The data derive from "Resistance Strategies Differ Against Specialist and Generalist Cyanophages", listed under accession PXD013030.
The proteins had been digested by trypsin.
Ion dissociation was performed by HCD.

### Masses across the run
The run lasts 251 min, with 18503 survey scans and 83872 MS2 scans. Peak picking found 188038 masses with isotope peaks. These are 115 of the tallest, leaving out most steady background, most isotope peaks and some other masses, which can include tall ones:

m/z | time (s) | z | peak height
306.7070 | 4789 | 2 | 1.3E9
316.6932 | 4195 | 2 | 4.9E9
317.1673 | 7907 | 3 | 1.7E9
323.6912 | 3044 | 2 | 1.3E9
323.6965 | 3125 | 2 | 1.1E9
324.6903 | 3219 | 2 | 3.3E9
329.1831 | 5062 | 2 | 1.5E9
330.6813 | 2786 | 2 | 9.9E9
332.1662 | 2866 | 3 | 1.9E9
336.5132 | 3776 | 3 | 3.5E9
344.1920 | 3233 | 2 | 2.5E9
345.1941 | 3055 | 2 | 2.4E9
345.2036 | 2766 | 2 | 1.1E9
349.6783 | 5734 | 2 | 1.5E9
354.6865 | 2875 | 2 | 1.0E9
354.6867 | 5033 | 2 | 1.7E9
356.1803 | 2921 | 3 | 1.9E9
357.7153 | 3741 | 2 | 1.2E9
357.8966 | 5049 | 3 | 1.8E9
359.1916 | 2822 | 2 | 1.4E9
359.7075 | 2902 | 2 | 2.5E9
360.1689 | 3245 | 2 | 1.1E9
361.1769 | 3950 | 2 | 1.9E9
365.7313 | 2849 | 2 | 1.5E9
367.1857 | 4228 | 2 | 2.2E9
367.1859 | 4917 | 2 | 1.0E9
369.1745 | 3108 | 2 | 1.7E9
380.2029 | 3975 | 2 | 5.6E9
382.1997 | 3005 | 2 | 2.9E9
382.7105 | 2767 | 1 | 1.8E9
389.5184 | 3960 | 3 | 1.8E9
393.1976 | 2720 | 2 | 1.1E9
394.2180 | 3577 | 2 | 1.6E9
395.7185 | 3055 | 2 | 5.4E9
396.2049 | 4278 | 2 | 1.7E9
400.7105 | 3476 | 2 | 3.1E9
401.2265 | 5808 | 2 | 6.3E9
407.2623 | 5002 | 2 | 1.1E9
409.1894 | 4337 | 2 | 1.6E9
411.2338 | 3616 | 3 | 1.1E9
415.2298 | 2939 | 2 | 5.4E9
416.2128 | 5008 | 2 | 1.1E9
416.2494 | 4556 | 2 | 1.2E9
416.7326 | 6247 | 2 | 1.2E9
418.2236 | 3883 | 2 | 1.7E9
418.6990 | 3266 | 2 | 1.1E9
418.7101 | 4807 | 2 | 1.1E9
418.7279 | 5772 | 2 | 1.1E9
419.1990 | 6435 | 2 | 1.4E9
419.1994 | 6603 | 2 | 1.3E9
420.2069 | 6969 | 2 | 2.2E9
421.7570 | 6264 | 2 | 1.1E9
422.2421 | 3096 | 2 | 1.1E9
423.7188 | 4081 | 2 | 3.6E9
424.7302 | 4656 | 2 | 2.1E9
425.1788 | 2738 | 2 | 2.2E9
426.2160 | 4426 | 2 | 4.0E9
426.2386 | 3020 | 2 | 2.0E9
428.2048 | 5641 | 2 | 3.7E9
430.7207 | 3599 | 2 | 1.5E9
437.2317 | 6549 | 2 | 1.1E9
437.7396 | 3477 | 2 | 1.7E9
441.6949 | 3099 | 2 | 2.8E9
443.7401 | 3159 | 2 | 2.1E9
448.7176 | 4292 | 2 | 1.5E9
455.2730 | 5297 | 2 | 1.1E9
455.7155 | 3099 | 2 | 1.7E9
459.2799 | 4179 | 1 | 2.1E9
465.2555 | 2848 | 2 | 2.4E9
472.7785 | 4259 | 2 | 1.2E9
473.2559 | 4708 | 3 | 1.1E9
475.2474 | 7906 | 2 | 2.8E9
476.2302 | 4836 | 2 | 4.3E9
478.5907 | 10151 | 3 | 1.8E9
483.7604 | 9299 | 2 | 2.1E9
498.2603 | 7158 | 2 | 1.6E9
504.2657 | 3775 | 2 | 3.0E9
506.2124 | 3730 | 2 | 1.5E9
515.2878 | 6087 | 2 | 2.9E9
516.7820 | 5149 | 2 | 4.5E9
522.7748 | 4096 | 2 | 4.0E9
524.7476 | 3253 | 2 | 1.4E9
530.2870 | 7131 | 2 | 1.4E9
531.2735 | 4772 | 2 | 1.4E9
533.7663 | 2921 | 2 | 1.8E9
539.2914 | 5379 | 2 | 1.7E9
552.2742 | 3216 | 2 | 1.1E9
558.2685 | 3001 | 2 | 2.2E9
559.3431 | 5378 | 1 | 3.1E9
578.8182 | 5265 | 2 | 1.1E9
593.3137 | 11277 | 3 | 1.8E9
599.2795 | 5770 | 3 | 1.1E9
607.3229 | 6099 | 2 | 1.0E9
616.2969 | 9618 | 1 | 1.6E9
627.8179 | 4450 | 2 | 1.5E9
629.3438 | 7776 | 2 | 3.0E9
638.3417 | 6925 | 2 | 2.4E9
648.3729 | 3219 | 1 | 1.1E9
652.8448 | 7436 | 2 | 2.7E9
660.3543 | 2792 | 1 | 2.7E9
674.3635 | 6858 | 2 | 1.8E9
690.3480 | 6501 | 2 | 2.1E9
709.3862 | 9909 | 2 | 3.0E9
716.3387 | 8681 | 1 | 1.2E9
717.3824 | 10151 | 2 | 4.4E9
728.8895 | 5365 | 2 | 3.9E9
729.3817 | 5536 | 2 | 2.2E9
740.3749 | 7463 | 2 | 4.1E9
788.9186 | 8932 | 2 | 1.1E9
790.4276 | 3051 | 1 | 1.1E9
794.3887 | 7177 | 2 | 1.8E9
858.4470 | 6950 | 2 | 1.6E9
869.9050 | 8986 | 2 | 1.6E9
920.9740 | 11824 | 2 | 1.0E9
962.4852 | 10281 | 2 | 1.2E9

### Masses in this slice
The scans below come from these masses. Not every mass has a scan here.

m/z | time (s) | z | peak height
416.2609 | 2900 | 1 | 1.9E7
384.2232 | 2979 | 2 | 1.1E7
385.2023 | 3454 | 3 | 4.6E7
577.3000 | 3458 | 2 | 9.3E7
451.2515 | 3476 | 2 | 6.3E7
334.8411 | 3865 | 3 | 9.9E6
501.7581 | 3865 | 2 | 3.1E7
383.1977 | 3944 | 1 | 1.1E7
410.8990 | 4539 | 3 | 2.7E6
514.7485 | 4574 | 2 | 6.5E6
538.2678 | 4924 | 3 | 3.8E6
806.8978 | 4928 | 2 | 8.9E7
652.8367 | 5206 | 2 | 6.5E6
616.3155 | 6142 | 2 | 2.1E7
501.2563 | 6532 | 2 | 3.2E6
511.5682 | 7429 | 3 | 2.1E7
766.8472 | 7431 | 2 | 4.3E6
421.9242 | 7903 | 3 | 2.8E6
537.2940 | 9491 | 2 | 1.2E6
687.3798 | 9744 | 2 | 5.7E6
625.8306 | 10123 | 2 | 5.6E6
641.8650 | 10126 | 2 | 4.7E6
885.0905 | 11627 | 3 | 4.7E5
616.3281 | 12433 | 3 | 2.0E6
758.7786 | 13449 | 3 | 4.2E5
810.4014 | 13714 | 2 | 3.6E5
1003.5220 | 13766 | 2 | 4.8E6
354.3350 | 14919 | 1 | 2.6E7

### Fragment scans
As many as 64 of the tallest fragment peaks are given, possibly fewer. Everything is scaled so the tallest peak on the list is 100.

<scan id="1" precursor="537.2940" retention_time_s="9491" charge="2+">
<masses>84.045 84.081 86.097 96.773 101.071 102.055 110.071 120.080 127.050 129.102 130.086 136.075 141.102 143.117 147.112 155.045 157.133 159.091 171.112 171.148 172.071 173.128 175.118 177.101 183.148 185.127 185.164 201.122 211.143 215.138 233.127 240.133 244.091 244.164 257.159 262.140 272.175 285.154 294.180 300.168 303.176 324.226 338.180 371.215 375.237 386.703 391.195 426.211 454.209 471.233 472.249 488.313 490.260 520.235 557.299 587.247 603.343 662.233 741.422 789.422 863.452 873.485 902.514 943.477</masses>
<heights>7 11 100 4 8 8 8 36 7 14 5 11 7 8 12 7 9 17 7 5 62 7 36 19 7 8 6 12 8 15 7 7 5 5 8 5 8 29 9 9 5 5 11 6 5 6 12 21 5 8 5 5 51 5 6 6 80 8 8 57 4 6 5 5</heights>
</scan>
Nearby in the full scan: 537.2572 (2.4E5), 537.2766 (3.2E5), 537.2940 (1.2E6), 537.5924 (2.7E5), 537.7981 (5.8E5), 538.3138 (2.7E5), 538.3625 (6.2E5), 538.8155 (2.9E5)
Peak labels: 175.118 is y1, 391.195 is y3, 490.260 is y4, 603.343 is y5, 789.422 is y6, 172.071 is b2, 285.154 is b3, 471.233 is b4, 472.249 is y4-18, 386.703 is y6-17^2+, 155.045 is b2-17, 454.209 is b4-17, 257.159 is a3, 173.128 is internal-VT-28, 201.122 is internal-VT, 272.175 is internal-LW-28, 300.168 is internal-LW, 86.097 is imm. L/I, 159.091 is imm. W
Peptide candidates:
1. GNLWIVTDR, probability 90%

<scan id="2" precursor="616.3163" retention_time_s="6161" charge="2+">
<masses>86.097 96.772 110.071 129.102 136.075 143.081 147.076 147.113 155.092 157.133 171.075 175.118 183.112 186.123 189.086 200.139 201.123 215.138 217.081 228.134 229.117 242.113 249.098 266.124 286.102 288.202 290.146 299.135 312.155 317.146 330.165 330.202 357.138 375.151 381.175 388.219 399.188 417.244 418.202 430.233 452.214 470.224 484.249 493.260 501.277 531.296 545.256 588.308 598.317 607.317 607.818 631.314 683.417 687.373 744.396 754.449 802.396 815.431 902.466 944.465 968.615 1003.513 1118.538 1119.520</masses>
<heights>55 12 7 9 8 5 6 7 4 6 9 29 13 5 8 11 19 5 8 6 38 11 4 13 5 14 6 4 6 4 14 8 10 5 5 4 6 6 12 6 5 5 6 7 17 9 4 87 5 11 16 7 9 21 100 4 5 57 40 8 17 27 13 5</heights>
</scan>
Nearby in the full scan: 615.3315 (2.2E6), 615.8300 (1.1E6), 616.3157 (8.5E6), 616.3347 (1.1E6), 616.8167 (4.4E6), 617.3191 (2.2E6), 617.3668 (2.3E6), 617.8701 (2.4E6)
Peak labels: 175.118 is y1, 290.146 is y2, 418.202 is y3, 588.308 is y5, 687.373 is y6, 744.396 is y7, 815.431 is y8, 902.466 is y9, 1003.513 is y10, 1118.538 is y11, 229.117 is b2, 330.165 is b3, 545.256 is b6, 493.260 is y10-18^2+, 312.155 is b3-18, 399.188 is b4-18, 470.224 is b5-18, 201.123 is a2, 171.075 is internal-TS-18, 189.086 is internal-TS, 217.081 is internal-DT, 228.134 is internal-AGV, 317.146 is internal-TSAG, 375.151 is internal-DTSA, 86.097 is imm. L/I
Peptide candidates:
1. LDTSAGVGLQDR, probability 99%

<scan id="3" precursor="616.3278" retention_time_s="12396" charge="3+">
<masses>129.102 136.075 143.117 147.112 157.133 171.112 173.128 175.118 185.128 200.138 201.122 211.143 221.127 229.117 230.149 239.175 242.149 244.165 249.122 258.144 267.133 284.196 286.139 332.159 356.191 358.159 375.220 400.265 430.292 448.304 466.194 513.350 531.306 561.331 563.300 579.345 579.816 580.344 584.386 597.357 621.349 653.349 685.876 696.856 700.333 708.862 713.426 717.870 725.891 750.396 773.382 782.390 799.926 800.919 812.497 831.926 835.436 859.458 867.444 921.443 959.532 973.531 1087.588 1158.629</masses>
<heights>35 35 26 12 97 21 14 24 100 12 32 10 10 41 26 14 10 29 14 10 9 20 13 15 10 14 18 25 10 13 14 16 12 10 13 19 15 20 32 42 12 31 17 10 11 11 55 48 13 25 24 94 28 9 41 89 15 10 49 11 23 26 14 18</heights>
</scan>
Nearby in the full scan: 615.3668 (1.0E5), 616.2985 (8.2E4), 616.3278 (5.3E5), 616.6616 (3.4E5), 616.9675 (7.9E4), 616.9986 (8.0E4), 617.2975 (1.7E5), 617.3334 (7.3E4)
Peak labels: 147.112 is y1, 244.165 is y2, 400.265 is y3, 513.350 is y4, 584.386 is y5, 713.426 is y6, 812.497 is y7, 959.532 is y8, 1087.588 is y9, 1158.629 is y10, 579.816 is y10^2+, 653.349 is y11^2+, 717.870 is y12^2+, 782.390 is y13^2+, 831.926 is y14^2+, 867.444 is y15^2+, 185.128 is b2, 284.196 is b3, 129.102 is y1-18, 621.349 is y11-64^2+, 685.876 is y12-64^2+, 708.862 is y12-18^2+, 750.396 is y13-64^2+, 773.382 is y13-18^2+, 799.926 is y14-64^2+, 157.133 is a2, 143.117 is internal-AV-28, 171.112 is internal-AV, 201.122 is internal-VE-28, 229.117 is internal-VE, 358.159 is internal-VEE
Peptide candidates:
1. LAVEEFAQM[Oxidation]VEALRPK, probability 99%

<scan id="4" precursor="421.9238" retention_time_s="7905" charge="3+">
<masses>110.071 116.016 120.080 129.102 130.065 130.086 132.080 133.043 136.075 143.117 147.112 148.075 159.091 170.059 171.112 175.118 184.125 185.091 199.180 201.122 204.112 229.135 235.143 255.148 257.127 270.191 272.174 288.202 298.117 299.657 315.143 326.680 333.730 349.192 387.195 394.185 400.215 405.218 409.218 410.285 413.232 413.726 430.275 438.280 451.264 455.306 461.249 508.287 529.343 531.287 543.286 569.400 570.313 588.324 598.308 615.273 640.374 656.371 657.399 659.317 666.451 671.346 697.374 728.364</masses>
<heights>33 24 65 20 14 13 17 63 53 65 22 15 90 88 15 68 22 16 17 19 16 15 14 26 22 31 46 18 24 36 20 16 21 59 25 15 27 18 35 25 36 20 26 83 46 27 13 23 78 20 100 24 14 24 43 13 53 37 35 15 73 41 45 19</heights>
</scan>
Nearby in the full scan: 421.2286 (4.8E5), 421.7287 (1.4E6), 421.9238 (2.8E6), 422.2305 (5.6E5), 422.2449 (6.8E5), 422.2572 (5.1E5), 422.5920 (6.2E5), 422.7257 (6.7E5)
Peak labels: 147.112 is y1, 569.400 is y5, 666.451 is y6, 333.730 is y6^2+, 270.191 is b2, 184.125 is b3^2+, 438.280 is b4, 598.308 is b5, 299.657 is b5^2+, 129.102 is y1-18, 130.086 is y1-17, 175.118 is b3-18^2+, 410.285 is a4, 570.313 is a5, 133.043 is imm. C(cam)
Peptide candidates:
1. RLPAC[Carbamidomethyl]PPLLVK, probability 99%

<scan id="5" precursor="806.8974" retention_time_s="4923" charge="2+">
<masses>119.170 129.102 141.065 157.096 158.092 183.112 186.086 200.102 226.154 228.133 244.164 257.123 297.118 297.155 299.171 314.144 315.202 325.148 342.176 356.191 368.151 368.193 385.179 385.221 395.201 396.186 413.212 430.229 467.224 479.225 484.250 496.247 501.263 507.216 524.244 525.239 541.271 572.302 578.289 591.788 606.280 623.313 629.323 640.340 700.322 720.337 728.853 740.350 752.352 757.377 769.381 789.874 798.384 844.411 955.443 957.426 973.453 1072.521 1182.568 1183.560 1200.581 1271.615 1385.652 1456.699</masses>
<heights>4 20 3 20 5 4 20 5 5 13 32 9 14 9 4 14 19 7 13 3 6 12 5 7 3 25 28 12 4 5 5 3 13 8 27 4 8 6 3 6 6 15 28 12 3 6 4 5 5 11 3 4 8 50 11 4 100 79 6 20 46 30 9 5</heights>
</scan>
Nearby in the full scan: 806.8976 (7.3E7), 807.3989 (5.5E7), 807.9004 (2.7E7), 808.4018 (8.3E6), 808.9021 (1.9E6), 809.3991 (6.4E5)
Peak labels: 244.164 is y2, 315.202 is y3, 430.229 is y4, 501.263 is y5, 572.302 is y6, 629.323 is y7, 757.377 is y8, 844.411 is y9, 973.453 is y10, 1072.521 is y11, 1200.581 is y12, 1271.615 is y13, 1385.652 is y14, 1456.699 is y15, 728.853 is y15^2+, 157.096 is b2, 228.133 is b3, 342.176 is b4, 413.212 is b5, 541.271 is b6, 640.340 is b7, 769.381 is b8, 1183.560 is b13, 226.154 is y2-18, 740.350 is y8-17, 955.443 is y10-18, 1182.568 is y12-18, 591.788 is y12-18^2+, 720.337 is y15-17^2+, 325.148 is b4-17, 395.201 is b5-18, 396.186 is b5-17, 524.244 is b6-17, 623.313 is b7-17, 752.352 is b8-17, 129.102 is a2, 385.221 is a5, 798.384 is parent-17^2+, 158.092 is internal-AN-28, 186.086 is internal-AN, 200.102 is internal-AQ, 257.123 is internal-ANA, 299.171 is internal-AQV, 314.144 is internal-NAQ, 356.191 is internal-VANA, 385.179 is internal-ANAQ
Peptide candidates:
1. GVANAQVESQGAADAPK, probability 99%

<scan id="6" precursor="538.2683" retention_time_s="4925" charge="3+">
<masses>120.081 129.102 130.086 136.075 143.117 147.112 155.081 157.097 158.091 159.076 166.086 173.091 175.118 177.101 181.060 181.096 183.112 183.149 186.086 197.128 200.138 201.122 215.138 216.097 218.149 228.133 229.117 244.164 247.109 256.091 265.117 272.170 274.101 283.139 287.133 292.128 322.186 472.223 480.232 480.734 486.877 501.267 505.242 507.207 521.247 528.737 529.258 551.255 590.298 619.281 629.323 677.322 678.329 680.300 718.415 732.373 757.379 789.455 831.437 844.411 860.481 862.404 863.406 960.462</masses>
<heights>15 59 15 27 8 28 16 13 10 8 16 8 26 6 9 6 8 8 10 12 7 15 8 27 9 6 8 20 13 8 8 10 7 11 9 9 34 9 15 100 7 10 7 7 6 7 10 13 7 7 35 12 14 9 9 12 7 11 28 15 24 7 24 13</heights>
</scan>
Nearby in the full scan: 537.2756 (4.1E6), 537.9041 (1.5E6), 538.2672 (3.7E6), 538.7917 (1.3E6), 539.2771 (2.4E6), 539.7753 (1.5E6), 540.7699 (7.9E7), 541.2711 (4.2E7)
The same neutral mass as scan 5, in a different charge state and at about the same time. The peaks in common include scan 5's b2, b3, y2, y5, y7, y8 and y9.
Peak labels: 147.112 is y1, 244.164 is y2, 501.267 is y5, 629.323 is y7, 757.379 is y8, 844.411 is y9, 157.097 is b2, 228.133 is b3, 130.086 is y1-17, 129.102 is a2, 200.138 is a3
Peptide candidates:
1. GVANAQVESQGAADAPK, probability 99%

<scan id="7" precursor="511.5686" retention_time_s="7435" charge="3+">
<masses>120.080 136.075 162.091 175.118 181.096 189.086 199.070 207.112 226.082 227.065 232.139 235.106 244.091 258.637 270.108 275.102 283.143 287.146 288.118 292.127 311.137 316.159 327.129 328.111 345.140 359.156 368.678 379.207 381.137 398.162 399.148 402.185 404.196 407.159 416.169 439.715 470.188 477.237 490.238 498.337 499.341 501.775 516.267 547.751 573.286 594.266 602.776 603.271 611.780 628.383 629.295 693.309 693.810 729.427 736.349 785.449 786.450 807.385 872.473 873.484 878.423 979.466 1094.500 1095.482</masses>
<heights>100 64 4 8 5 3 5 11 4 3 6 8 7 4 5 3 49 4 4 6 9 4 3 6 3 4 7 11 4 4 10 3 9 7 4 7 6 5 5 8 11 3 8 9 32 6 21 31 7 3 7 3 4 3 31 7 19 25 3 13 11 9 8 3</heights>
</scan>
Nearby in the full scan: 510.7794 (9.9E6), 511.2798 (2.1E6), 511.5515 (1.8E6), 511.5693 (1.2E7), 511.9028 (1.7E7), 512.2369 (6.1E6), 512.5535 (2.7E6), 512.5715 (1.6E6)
Peak labels: 175.118 is y1, 232.139 is y2, 379.207 is y3, 516.267 is y4, 258.637 is y4^2+, 573.286 is y5, 287.146 is y5^2+, 736.349 is y6, 368.678 is y6^2+, 807.385 is y7, 404.196 is y7^2+, 878.423 is y8, 439.715 is y8^2+, 979.466 is y9, 490.238 is y9^2+, 1094.500 is y10, 547.751 is y10^2+, 611.780 is y11^2+, 693.309 is y12^2+, 311.137 is b2, 602.776 is y11-18^2+, 603.271 is y11-17^2+, 283.143 is a2, 207.112 is internal-AY-28, 235.106 is internal-AY, 244.091 is internal-QD, 270.108 is internal-DTA-18, 288.118 is internal-DTA, 292.127 is internal-YQ, 327.129 is internal-QDT-18, 345.140 is internal-QDT, 359.156 is internal-DTAA, 120.080 is imm. F, 136.075 is imm. Y, 693.810 is y12^2+ isotope
Peptide candidates:
1. FYQDTAAYGHFGR, probability 99%

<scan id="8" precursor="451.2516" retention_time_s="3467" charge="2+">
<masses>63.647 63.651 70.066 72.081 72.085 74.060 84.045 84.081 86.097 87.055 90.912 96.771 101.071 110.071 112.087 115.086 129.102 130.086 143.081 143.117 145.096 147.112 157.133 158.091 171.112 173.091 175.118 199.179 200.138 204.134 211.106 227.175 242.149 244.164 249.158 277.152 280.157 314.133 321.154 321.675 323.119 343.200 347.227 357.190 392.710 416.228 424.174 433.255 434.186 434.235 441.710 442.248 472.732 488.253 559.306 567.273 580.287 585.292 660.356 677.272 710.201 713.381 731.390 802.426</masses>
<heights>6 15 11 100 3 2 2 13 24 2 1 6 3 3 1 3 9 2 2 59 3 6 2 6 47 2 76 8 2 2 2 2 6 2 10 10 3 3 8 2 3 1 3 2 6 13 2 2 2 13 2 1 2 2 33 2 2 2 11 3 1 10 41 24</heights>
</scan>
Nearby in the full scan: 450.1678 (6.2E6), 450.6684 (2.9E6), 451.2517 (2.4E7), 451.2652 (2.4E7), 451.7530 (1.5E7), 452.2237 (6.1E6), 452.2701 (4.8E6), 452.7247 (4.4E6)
Peak labels: 147.112 is y1, 347.227 is y3, 559.306 is y5, 280.157 is y5^2+, 660.356 is y6, 731.390 is y7, 802.426 is y8, 171.112 is b2, 242.149 is b3, 129.102 is y1-18, 130.086 is y1-17, 321.675 is y6-18^2+, 713.381 is y7-18, 357.190 is y7-18^2+, 392.710 is y8-18^2+, 143.117 is a2, 442.248 is parent-18^2+, 115.086 is internal-AA-28, 143.081 is internal-AA, 145.096 is internal-AT-28, 173.091 is internal-AT, 314.133 is internal-TPD, 70.066 is imm. P, 72.081 is imm. V, 74.060 is imm. T, 84.081 is imm. K-17
Peptide candidates:
1. VAATPDTVK, probability 99%

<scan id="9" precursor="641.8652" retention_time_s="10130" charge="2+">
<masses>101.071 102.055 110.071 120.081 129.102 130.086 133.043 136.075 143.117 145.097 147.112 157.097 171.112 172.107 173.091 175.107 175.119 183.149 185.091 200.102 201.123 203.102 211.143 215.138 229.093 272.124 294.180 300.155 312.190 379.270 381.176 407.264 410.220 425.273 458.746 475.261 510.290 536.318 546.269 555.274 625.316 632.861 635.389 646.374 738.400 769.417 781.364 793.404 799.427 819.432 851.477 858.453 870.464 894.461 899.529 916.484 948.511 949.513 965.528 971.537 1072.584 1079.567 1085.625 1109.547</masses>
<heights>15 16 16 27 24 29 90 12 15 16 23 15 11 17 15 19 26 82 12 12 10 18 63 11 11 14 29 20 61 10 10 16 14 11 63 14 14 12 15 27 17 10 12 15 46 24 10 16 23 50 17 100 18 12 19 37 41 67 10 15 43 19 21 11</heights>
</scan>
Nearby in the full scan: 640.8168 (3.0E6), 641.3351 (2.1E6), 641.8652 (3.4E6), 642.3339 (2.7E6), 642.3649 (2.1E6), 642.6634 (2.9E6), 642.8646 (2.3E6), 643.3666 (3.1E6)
Peak labels: 147.112 is y1, 646.374 is y6, 858.453 is y8, 971.537 is y9, 1072.584 is y10, 211.143 is b2, 312.190 is b3, 425.273 is b4, 129.102 is y1-18, 130.086 is y1-17, 294.180 is b3-18, 407.264 is b4-18, 183.149 is a2, 632.861 is parent-18^2+, 102.055 is imm. E
Peptide candidates:
1. PLTLPDGTVLEK, probability 90%

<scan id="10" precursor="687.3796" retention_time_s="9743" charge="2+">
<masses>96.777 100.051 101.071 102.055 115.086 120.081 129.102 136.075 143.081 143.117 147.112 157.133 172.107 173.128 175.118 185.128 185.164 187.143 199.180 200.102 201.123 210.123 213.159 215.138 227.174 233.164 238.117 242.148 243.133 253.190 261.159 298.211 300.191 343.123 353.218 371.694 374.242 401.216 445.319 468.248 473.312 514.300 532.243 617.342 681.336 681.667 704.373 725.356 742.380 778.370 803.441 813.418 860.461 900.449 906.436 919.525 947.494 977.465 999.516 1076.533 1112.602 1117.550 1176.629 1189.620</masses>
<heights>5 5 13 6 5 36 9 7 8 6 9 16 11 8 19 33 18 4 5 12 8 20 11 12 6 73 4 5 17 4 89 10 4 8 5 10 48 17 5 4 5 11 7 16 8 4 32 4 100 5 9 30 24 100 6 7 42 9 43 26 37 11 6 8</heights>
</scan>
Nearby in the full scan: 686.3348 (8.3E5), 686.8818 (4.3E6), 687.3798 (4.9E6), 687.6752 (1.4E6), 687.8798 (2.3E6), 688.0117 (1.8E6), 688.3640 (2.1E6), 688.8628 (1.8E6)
Peak labels: 175.118 is y1, 617.342 is y5, 704.373 is y6, 803.441 is y7, 860.461 is y8, 947.494 is y9, 1076.533 is y10, 1189.620 is y11, 185.128 is b2, 298.211 is b3, 157.133 is a2, 102.055 is imm. E
Peptide candidates:
1. ALLESGVSPMTLR, probability 90%
Probable second peptide in the scan: FILVSAPIGNGER, charge 2, m/z 686.88; its peaks: 261.159 is b2, 374.242 is b3, 473.312 is b4, 532.243 is y5, 742.380 is y7, 813.418 is y8, 900.449 is y9, 999.516 is y10, 1112.602 is y11

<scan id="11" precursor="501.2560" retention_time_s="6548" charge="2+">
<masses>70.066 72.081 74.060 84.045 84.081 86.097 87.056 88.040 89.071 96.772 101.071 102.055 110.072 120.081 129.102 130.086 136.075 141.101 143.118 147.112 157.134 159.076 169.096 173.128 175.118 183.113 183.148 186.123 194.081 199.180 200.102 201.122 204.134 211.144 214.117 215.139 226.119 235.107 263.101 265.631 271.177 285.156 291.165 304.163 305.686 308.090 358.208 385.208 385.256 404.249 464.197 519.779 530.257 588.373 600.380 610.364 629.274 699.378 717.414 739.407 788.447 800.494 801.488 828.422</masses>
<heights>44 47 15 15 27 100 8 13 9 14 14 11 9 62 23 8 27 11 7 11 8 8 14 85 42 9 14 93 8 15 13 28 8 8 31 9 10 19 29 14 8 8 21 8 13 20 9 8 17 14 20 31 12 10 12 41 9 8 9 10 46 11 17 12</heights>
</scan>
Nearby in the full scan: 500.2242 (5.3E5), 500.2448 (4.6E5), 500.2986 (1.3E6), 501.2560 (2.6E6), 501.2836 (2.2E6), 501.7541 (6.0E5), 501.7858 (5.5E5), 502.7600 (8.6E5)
Peak labels: 175.118 is y1, 385.256 is y3, 610.364 is y5, 305.686 is y5^2+, 739.407 is y6, 263.101 is b2, 271.177 is y2-17, 235.107 is a2, 70.066 is imm. P, 84.045 is imm. E-18, 86.097 is imm. L/I, 88.040 is imm. D, 101.071 is imm. Q, 102.055 is imm. E, 120.081 is imm. F
Peptide candidates:
1. FDEPQPLR, probability 98%

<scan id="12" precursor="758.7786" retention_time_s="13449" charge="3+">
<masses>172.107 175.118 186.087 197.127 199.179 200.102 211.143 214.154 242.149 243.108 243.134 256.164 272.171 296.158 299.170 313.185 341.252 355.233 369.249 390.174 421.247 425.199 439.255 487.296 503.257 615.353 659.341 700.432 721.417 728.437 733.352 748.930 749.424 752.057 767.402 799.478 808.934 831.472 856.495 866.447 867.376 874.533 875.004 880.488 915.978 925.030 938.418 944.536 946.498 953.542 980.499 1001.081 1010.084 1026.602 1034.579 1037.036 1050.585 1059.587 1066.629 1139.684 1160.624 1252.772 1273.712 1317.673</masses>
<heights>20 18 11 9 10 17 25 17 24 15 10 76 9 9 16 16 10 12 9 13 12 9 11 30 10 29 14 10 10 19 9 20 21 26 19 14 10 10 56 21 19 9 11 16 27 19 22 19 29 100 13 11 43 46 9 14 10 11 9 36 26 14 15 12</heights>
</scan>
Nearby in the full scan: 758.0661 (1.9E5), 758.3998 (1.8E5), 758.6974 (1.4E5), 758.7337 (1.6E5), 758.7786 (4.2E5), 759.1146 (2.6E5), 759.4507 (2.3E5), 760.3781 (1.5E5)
Peak labels: 175.118 is y1, 487.296 is y5, 615.353 is y6, 728.437 is y7, 799.478 is y8, 856.495 is y9, 1026.602 is y11, 1139.684 is y12, 1252.772 is y13, 925.030 is y19^2+, 953.542 is y20^2+, 1010.084 is y21^2+, 1066.629 is y22^2+, 256.164 is b3, 369.249 is b4, 944.536 is y20-18^2+, 1001.081 is y21-18^2+, 341.252 is a4, 186.087 is internal-QG, 214.154 is internal-IQ-28, 242.149 is internal-IQ, 299.170 is internal-IQG, 313.185 is internal-AIQ, 355.233 is internal-ALLG
Peptide candidates:
1. AALLGTTSLGHIIGIGAIQGLAAR, probability 99%

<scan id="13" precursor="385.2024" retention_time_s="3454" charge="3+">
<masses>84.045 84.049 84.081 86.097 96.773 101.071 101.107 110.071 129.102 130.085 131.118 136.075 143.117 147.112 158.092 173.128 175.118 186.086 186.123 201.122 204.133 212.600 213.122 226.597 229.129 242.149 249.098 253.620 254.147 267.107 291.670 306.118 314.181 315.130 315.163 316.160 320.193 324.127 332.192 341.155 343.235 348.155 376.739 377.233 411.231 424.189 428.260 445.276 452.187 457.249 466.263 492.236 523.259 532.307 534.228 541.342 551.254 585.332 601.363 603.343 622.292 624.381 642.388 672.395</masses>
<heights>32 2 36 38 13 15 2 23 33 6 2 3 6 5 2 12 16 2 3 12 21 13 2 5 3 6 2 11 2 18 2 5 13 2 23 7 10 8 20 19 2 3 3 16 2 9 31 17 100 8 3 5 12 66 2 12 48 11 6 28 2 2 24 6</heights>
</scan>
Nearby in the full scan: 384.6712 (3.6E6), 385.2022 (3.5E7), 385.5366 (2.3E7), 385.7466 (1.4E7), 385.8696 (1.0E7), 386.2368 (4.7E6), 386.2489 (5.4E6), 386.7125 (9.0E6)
Peak labels: 147.112 is y1, 204.133 is y2, 332.192 is y3, 445.276 is y4, 532.307 is y5, 603.343 is y6, 267.107 is b2, 324.127 is b3, 452.187 is b4, 226.597 is b4^2+, 551.254 is b5, 622.292 is b6, 129.102 is y1-18, 130.085 is y1-17, 186.123 is y2-18, 314.181 is y3-18, 315.163 is y3-17, 585.332 is y6-18, 249.098 is b2-18, 306.118 is b3-18, 534.228 is b5-17, 424.189 is a4, 523.259 is a5, 158.092 is internal-GQ-28, 173.128 is internal-SL-28, 186.086 is internal-GQ, 201.122 is internal-SL, 242.149 is internal-LQ, 315.130 is internal-EGQ, 84.045 is imm. E-18, 84.081 is imm. K-17, 86.097 is imm. L/I, 101.071 is imm. Q, 101.107 is imm. K, 110.071 is imm. H
Peptide candidates:
1. HEGQVASLQGK, probability 99%

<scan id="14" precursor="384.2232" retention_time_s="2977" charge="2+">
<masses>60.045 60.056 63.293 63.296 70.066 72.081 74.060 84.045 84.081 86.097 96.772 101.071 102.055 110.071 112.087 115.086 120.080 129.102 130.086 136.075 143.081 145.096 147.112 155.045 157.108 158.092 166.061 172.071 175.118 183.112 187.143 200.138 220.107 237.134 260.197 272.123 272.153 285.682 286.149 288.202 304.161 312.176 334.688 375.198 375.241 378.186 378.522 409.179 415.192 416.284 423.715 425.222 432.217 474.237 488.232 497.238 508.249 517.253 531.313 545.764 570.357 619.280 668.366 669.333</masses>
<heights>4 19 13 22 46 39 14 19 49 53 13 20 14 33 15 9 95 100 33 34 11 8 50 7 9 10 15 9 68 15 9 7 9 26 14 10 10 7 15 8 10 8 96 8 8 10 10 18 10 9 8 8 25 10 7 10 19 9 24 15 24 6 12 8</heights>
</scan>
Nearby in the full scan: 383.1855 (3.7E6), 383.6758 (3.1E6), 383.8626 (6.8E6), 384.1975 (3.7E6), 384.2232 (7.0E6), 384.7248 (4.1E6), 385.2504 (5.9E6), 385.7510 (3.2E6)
Peak labels: 147.112 is y1, 260.197 is y2, 416.284 is y4, 531.313 is y5, 668.366 is y6, 334.688 is y6^2+, 237.134 is b2, 409.179 is b4, 508.249 is b5, 129.102 is y1-18, 130.086 is y1-17, 272.123 is internal-N[Deamidated]GV, 72.081 is imm. V, 84.081 is imm. K-17, 86.097 is imm. L/I, 110.071 is imm. H
Peptide candidates:
1. VHN[Deamidated]GVIK, probability 99%

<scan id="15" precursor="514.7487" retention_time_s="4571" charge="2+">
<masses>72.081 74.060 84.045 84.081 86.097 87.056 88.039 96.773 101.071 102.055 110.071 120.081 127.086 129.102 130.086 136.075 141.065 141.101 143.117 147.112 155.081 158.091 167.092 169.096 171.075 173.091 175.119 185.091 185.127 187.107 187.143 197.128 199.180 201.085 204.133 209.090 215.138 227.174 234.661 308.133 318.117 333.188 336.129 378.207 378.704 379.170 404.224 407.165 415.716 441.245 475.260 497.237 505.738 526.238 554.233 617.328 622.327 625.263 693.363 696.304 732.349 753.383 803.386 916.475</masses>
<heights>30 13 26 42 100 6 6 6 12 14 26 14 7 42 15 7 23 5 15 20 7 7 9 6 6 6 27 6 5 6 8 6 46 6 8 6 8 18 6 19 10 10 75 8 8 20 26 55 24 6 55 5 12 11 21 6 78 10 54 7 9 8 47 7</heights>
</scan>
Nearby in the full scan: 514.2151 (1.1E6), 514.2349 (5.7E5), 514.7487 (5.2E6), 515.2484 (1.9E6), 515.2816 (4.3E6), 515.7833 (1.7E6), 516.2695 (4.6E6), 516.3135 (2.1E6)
Peak labels: 175.119 is y1, 333.188 is y3, 404.224 is y4, 475.260 is y5, 622.327 is y6, 693.363 is y7, 415.716 is y8^2+, 336.129 is b3, 407.165 is b4, 554.233 is b5, 625.263 is b6, 696.304 is b7, 158.091 is y1-17, 318.117 is b3-18, 84.045 is a1, 171.075 is a2, 308.133 is a3, 379.170 is a4, 526.238 is a5, 505.738 is parent-18^2+, 101.071 is imm. Q, 110.071 is imm. H, 120.081 is imm. F
Peptide candidates:
1. [Gln->pyro-Glu]-QSHAFAAASR, probability 99%

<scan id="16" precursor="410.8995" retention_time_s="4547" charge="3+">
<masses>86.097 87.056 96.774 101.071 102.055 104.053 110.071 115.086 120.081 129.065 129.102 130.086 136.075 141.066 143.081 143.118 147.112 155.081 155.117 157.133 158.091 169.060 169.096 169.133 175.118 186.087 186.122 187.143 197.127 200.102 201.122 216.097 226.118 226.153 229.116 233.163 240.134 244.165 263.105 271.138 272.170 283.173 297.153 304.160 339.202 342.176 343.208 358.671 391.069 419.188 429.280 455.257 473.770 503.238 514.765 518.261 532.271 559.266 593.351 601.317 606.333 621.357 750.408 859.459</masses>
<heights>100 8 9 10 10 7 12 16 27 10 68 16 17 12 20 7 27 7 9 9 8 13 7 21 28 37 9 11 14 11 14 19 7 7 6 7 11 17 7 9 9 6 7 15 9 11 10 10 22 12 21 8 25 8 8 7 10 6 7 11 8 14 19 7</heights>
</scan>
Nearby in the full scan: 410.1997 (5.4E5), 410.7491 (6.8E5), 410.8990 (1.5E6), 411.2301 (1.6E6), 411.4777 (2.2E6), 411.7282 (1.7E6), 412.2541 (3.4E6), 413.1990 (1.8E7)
Peak labels: 147.112 is y1, 244.165 is y2, 750.408 is y6, 473.770 is y8^2+, 186.087 is b2, 129.102 is y1-18, 130.086 is y1-17, 226.153 is y2-18, 169.060 is b2-17, 158.091 is a2, 87.056 is imm. N, 136.075 is imm. Y
Peptide candidates:
1. ANVPVNTYKPK, probability 99%

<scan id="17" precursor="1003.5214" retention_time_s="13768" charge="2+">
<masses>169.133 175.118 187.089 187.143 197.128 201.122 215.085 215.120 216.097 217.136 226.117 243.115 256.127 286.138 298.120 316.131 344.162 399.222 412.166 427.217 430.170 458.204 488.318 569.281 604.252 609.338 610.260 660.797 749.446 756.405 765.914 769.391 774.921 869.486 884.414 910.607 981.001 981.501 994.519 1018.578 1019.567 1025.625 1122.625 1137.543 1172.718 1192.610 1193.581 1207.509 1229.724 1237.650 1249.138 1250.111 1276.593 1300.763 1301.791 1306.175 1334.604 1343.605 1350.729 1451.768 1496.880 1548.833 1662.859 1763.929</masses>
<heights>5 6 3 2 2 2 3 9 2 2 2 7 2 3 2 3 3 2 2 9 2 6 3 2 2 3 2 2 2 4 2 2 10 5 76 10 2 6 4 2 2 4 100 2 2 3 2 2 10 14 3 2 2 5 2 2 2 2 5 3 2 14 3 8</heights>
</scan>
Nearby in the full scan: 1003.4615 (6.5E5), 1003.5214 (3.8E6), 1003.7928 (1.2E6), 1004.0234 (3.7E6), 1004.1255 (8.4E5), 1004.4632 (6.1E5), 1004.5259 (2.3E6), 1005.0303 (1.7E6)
Peak labels: no assignments
Peptide candidates: unidentified

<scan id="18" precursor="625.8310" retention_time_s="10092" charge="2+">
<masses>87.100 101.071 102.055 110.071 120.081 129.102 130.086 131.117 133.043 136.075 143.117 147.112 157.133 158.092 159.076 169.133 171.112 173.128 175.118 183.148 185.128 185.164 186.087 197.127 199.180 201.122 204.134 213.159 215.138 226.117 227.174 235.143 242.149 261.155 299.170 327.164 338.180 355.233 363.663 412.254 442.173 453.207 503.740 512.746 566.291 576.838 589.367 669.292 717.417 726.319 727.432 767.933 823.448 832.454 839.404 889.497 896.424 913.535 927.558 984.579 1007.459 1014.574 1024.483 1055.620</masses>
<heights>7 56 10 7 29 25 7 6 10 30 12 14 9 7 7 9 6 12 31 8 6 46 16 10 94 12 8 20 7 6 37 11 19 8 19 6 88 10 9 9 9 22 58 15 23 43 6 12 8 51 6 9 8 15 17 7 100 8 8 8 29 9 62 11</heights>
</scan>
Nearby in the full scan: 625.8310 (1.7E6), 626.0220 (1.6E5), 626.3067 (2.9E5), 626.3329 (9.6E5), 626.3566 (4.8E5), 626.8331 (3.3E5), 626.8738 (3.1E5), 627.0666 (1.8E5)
Peak labels: 175.118 is y1, 338.180 is y2, 453.207 is y3, 566.291 is y4, 726.319 is y5, 363.663 is y5^2+, 839.404 is y6, 896.424 is y7, 1024.483 is y8, 512.746 is y8^2+, 227.174 is b2, 355.233 is b3, 412.254 is b4, 158.092 is y1-17, 1007.459 is y8-17, 503.740 is y8-18^2+, 199.180 is a2, 143.117 is internal-GL-28, 171.112 is internal-GL, 186.087 is internal-QG, 242.149 is internal-LQ, 299.170 is internal-LQG, 101.071 is imm. Q, 133.043 is imm. C(cam), 136.075 is imm. Y
Peptide candidates:
1. LLQGLC[Carbamidomethyl]LDYR, probability 99%

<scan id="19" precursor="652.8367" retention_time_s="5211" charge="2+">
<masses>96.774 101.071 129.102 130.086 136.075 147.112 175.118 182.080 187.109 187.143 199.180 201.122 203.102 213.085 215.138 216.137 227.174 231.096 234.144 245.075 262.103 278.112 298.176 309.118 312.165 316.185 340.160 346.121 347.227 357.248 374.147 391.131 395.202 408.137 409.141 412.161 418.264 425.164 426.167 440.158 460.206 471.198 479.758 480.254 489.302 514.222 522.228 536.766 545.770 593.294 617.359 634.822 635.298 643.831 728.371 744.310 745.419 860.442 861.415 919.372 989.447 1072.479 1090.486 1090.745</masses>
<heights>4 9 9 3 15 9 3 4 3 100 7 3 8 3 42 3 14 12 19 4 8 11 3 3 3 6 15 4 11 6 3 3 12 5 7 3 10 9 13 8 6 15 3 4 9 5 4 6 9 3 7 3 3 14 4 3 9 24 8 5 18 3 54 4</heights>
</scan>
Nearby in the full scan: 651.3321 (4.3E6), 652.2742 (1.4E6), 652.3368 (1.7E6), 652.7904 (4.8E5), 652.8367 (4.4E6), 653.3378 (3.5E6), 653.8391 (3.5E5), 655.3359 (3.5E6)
Peak labels: 147.112 is y1, 234.144 is y2, 347.227 is y3, 418.264 is y4, 489.302 is y5, 617.359 is y6, 745.419 is y7, 860.442 is y8, 545.770 is y10^2+, 215.138 is b2, 316.185 is b3, 129.102 is y1-18, 130.086 is y1-17, 536.766 is y10-18^2+, 298.176 is b3-18, 187.143 is a2, 643.831 is parent-18^2+, 201.122 is internal-LS, 203.102 is internal-TE-28, 213.085 is internal-TE-18, 231.096 is internal-TE, 245.075 is internal-ED, 346.121 is internal-TED, 101.071 is imm. Q
Peptide candidates:
1. TLTEDQQAALSK, probability 99%

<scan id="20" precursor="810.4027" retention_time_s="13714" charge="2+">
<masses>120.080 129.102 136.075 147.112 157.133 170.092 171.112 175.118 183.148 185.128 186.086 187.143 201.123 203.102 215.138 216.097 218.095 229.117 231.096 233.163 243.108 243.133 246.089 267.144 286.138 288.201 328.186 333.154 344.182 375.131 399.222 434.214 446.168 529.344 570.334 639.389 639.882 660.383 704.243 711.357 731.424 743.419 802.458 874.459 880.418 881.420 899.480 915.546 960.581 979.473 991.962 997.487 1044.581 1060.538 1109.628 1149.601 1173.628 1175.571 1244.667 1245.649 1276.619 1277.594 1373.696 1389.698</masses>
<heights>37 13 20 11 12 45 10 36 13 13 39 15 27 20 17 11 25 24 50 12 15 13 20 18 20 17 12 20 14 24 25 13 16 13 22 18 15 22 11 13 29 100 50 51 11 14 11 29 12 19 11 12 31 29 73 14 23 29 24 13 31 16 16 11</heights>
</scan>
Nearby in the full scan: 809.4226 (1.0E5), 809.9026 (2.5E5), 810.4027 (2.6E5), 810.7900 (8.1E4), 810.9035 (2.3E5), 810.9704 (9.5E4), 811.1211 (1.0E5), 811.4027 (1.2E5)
Peak labels: 175.118 is y1, 434.214 is y4, 743.419 is y7, 874.459 is y8, 1060.538 is y9, 1175.571 is y10, 1276.619 is y11, 1389.698 is y12, 231.096 is b2, 344.182 is b3, 203.102 is a2
Peptide candidates:
1. TELTDWMPLVMAGR, probability 90%
Probable second peptide in the scan: GIDLLPLTIDPLQGR, charge 2, m/z 810.97; its peaks: 171.112 is b2, 286.138 is b3, 399.222 is b4, 570.334 is y5, 1109.628 is y10

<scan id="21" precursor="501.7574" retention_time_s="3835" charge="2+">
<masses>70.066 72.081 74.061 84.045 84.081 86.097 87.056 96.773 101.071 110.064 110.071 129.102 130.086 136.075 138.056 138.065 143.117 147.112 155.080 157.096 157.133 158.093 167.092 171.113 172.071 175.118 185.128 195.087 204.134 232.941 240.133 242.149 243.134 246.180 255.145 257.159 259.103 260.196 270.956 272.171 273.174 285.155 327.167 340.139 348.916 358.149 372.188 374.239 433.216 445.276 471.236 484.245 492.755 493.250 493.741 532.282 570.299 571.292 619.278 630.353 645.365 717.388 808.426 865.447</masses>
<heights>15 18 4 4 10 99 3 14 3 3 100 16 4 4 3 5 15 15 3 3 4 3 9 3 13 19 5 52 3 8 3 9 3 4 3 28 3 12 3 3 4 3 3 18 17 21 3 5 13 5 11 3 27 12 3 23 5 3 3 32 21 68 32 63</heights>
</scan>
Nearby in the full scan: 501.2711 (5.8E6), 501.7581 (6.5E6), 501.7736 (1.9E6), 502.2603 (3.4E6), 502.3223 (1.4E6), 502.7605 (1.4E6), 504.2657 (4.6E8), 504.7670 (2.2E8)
Peak labels: 175.118 is y1, 433.216 is y4, 532.282 is y5, 645.365 is y6, 808.426 is y7, 865.447 is y8, 195.087 is b2, 358.149 is b3, 471.236 is b4, 570.299 is b5, 158.093 is y1-17, 340.139 is b3-18, 167.092 is a2, 492.755 is parent-18^2+, 493.250 is parent-17^2+, 129.102 is internal-VG-28, 157.096 is internal-VG, 259.103 is internal-GSN, 72.081 is imm. V, 86.097 is imm. L/I, 87.056 is imm. N, 110.071 is imm. H, 136.075 is imm. Y
Peptide candidates:
1. HGYLVGSNR, probability 99%

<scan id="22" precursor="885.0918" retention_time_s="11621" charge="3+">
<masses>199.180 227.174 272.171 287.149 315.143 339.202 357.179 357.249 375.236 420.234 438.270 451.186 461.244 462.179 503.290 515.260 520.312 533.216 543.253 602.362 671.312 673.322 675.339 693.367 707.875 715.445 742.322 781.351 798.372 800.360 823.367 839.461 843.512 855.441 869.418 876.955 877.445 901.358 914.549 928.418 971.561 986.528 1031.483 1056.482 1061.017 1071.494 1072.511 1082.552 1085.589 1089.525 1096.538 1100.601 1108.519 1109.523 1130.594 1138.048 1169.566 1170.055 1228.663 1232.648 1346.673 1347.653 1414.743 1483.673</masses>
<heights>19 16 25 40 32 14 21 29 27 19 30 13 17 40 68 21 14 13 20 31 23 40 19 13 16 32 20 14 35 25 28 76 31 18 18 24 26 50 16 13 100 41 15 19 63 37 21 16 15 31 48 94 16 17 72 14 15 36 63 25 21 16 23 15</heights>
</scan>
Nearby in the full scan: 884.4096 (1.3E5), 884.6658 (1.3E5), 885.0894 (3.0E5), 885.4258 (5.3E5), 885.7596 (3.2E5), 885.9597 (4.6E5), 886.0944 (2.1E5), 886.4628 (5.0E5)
Peak labels: 272.171 is y2, 839.461 is y7, 420.234 is y7^2+, 986.528 is y8, 1085.589 is y9, 1232.648 is y10, 855.441 is y14^2+, 1061.017 is y18^2+, 1096.538 is y19^2+, 1170.055 is y20^2+, 315.143 is b2, 462.179 is b3, 533.216 is b4, 287.149 is a2
Peptide candidates:
1. [Carbamidomethyl]-AWM[Oxidation]APADQPHENFVFPEEVLPR, probability 35%

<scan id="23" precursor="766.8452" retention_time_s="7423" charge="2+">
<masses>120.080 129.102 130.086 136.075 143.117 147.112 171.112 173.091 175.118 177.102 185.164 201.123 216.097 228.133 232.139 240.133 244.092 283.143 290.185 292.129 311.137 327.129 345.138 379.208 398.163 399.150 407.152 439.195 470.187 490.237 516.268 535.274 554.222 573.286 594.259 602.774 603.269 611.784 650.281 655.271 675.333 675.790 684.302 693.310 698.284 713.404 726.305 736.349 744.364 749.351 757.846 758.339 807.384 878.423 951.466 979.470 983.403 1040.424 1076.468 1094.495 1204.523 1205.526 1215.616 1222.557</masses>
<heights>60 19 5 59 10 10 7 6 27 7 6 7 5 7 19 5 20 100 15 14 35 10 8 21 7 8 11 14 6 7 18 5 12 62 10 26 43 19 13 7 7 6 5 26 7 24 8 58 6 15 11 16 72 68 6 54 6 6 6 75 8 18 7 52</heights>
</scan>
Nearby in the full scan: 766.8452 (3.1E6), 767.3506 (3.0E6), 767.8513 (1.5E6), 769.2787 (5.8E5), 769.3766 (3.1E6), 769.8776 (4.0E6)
The same neutral mass as scan 7, in a different charge state and at about the same time. Recurring here: scan 7's y6, y7, y8, y9, y9^2+, y10, y11^2+ and y12^2+.
Peak labels: 175.118 is y1, 232.139 is y2, 379.208 is y3, 516.268 is y4, 573.286 is y5, 736.349 is y6, 807.384 is y7, 878.423 is y8, 979.470 is y9, 490.237 is y9^2+, 1094.495 is y10, 1222.557 is y11, 611.784 is y11^2+, 693.310 is y12^2+, 311.137 is b2, 439.195 is b3, 554.222 is b4, 655.271 is b5, 726.305 is b6, 1205.526 is y11-17, 602.774 is y11-18^2+, 603.269 is y11-17^2+, 684.302 is y12-18^2+, 283.143 is a2, 757.846 is parent-18^2+, 758.339 is parent-17^2+, 173.091 is internal-TA, 216.097 is internal-QD-28, 244.092 is internal-QD, 292.129 is internal-YQ, 327.129 is internal-QDT-18, 345.138 is internal-QDT, 407.152 is internal-YQD, 120.080 is imm. F, 136.075 is imm. Y
Peptide candidates:
1. FYQDTAAYGHFGR, probability 99%

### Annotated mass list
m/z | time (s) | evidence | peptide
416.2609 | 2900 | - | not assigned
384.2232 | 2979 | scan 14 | VHN[Deamidated]GVIK
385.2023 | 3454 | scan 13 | HEGQVASLQGK
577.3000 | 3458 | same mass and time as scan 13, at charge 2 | HEGQVASLQGK
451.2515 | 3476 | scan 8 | VAATPDTVK
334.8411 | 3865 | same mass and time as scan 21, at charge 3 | HGYLVGSNR
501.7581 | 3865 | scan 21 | HGYLVGSNR
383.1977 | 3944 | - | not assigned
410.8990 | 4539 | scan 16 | ANVPVNTYKPK
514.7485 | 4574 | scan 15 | [Gln->pyro-Glu]-QSHAFAAASR
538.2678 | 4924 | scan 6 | GVANAQVESQGAADAPK
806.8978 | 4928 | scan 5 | GVANAQVESQGAADAPK
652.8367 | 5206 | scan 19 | TLTEDQQAALSK
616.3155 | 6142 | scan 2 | LDTSAGVGLQDR
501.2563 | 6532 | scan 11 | FDEPQPLR
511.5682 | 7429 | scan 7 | FYQDTAAYGHFGR
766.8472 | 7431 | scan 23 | FYQDTAAYGHFGR
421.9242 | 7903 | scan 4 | RLPAC[Carbamidomethyl]PPLLVK
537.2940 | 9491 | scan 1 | GNLWIVTDR
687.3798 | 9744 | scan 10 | ALLESGVSPMTLR
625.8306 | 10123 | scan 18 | LLQGLC[Carbamidomethyl]LDYR
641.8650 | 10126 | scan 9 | PLTLPDGTVLEK
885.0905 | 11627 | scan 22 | [Carbamidomethyl]-AWM[Oxidation]APADQPHENFVFPEEVLPR (only a guess)
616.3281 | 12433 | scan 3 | LAVEEFAQM[Oxidation]VEALRPK
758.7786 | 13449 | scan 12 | AALLGTTSLGHIIGIGAIQGLAAR
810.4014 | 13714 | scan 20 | TELTDWMPLVMAGR
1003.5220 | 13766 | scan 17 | not assigned
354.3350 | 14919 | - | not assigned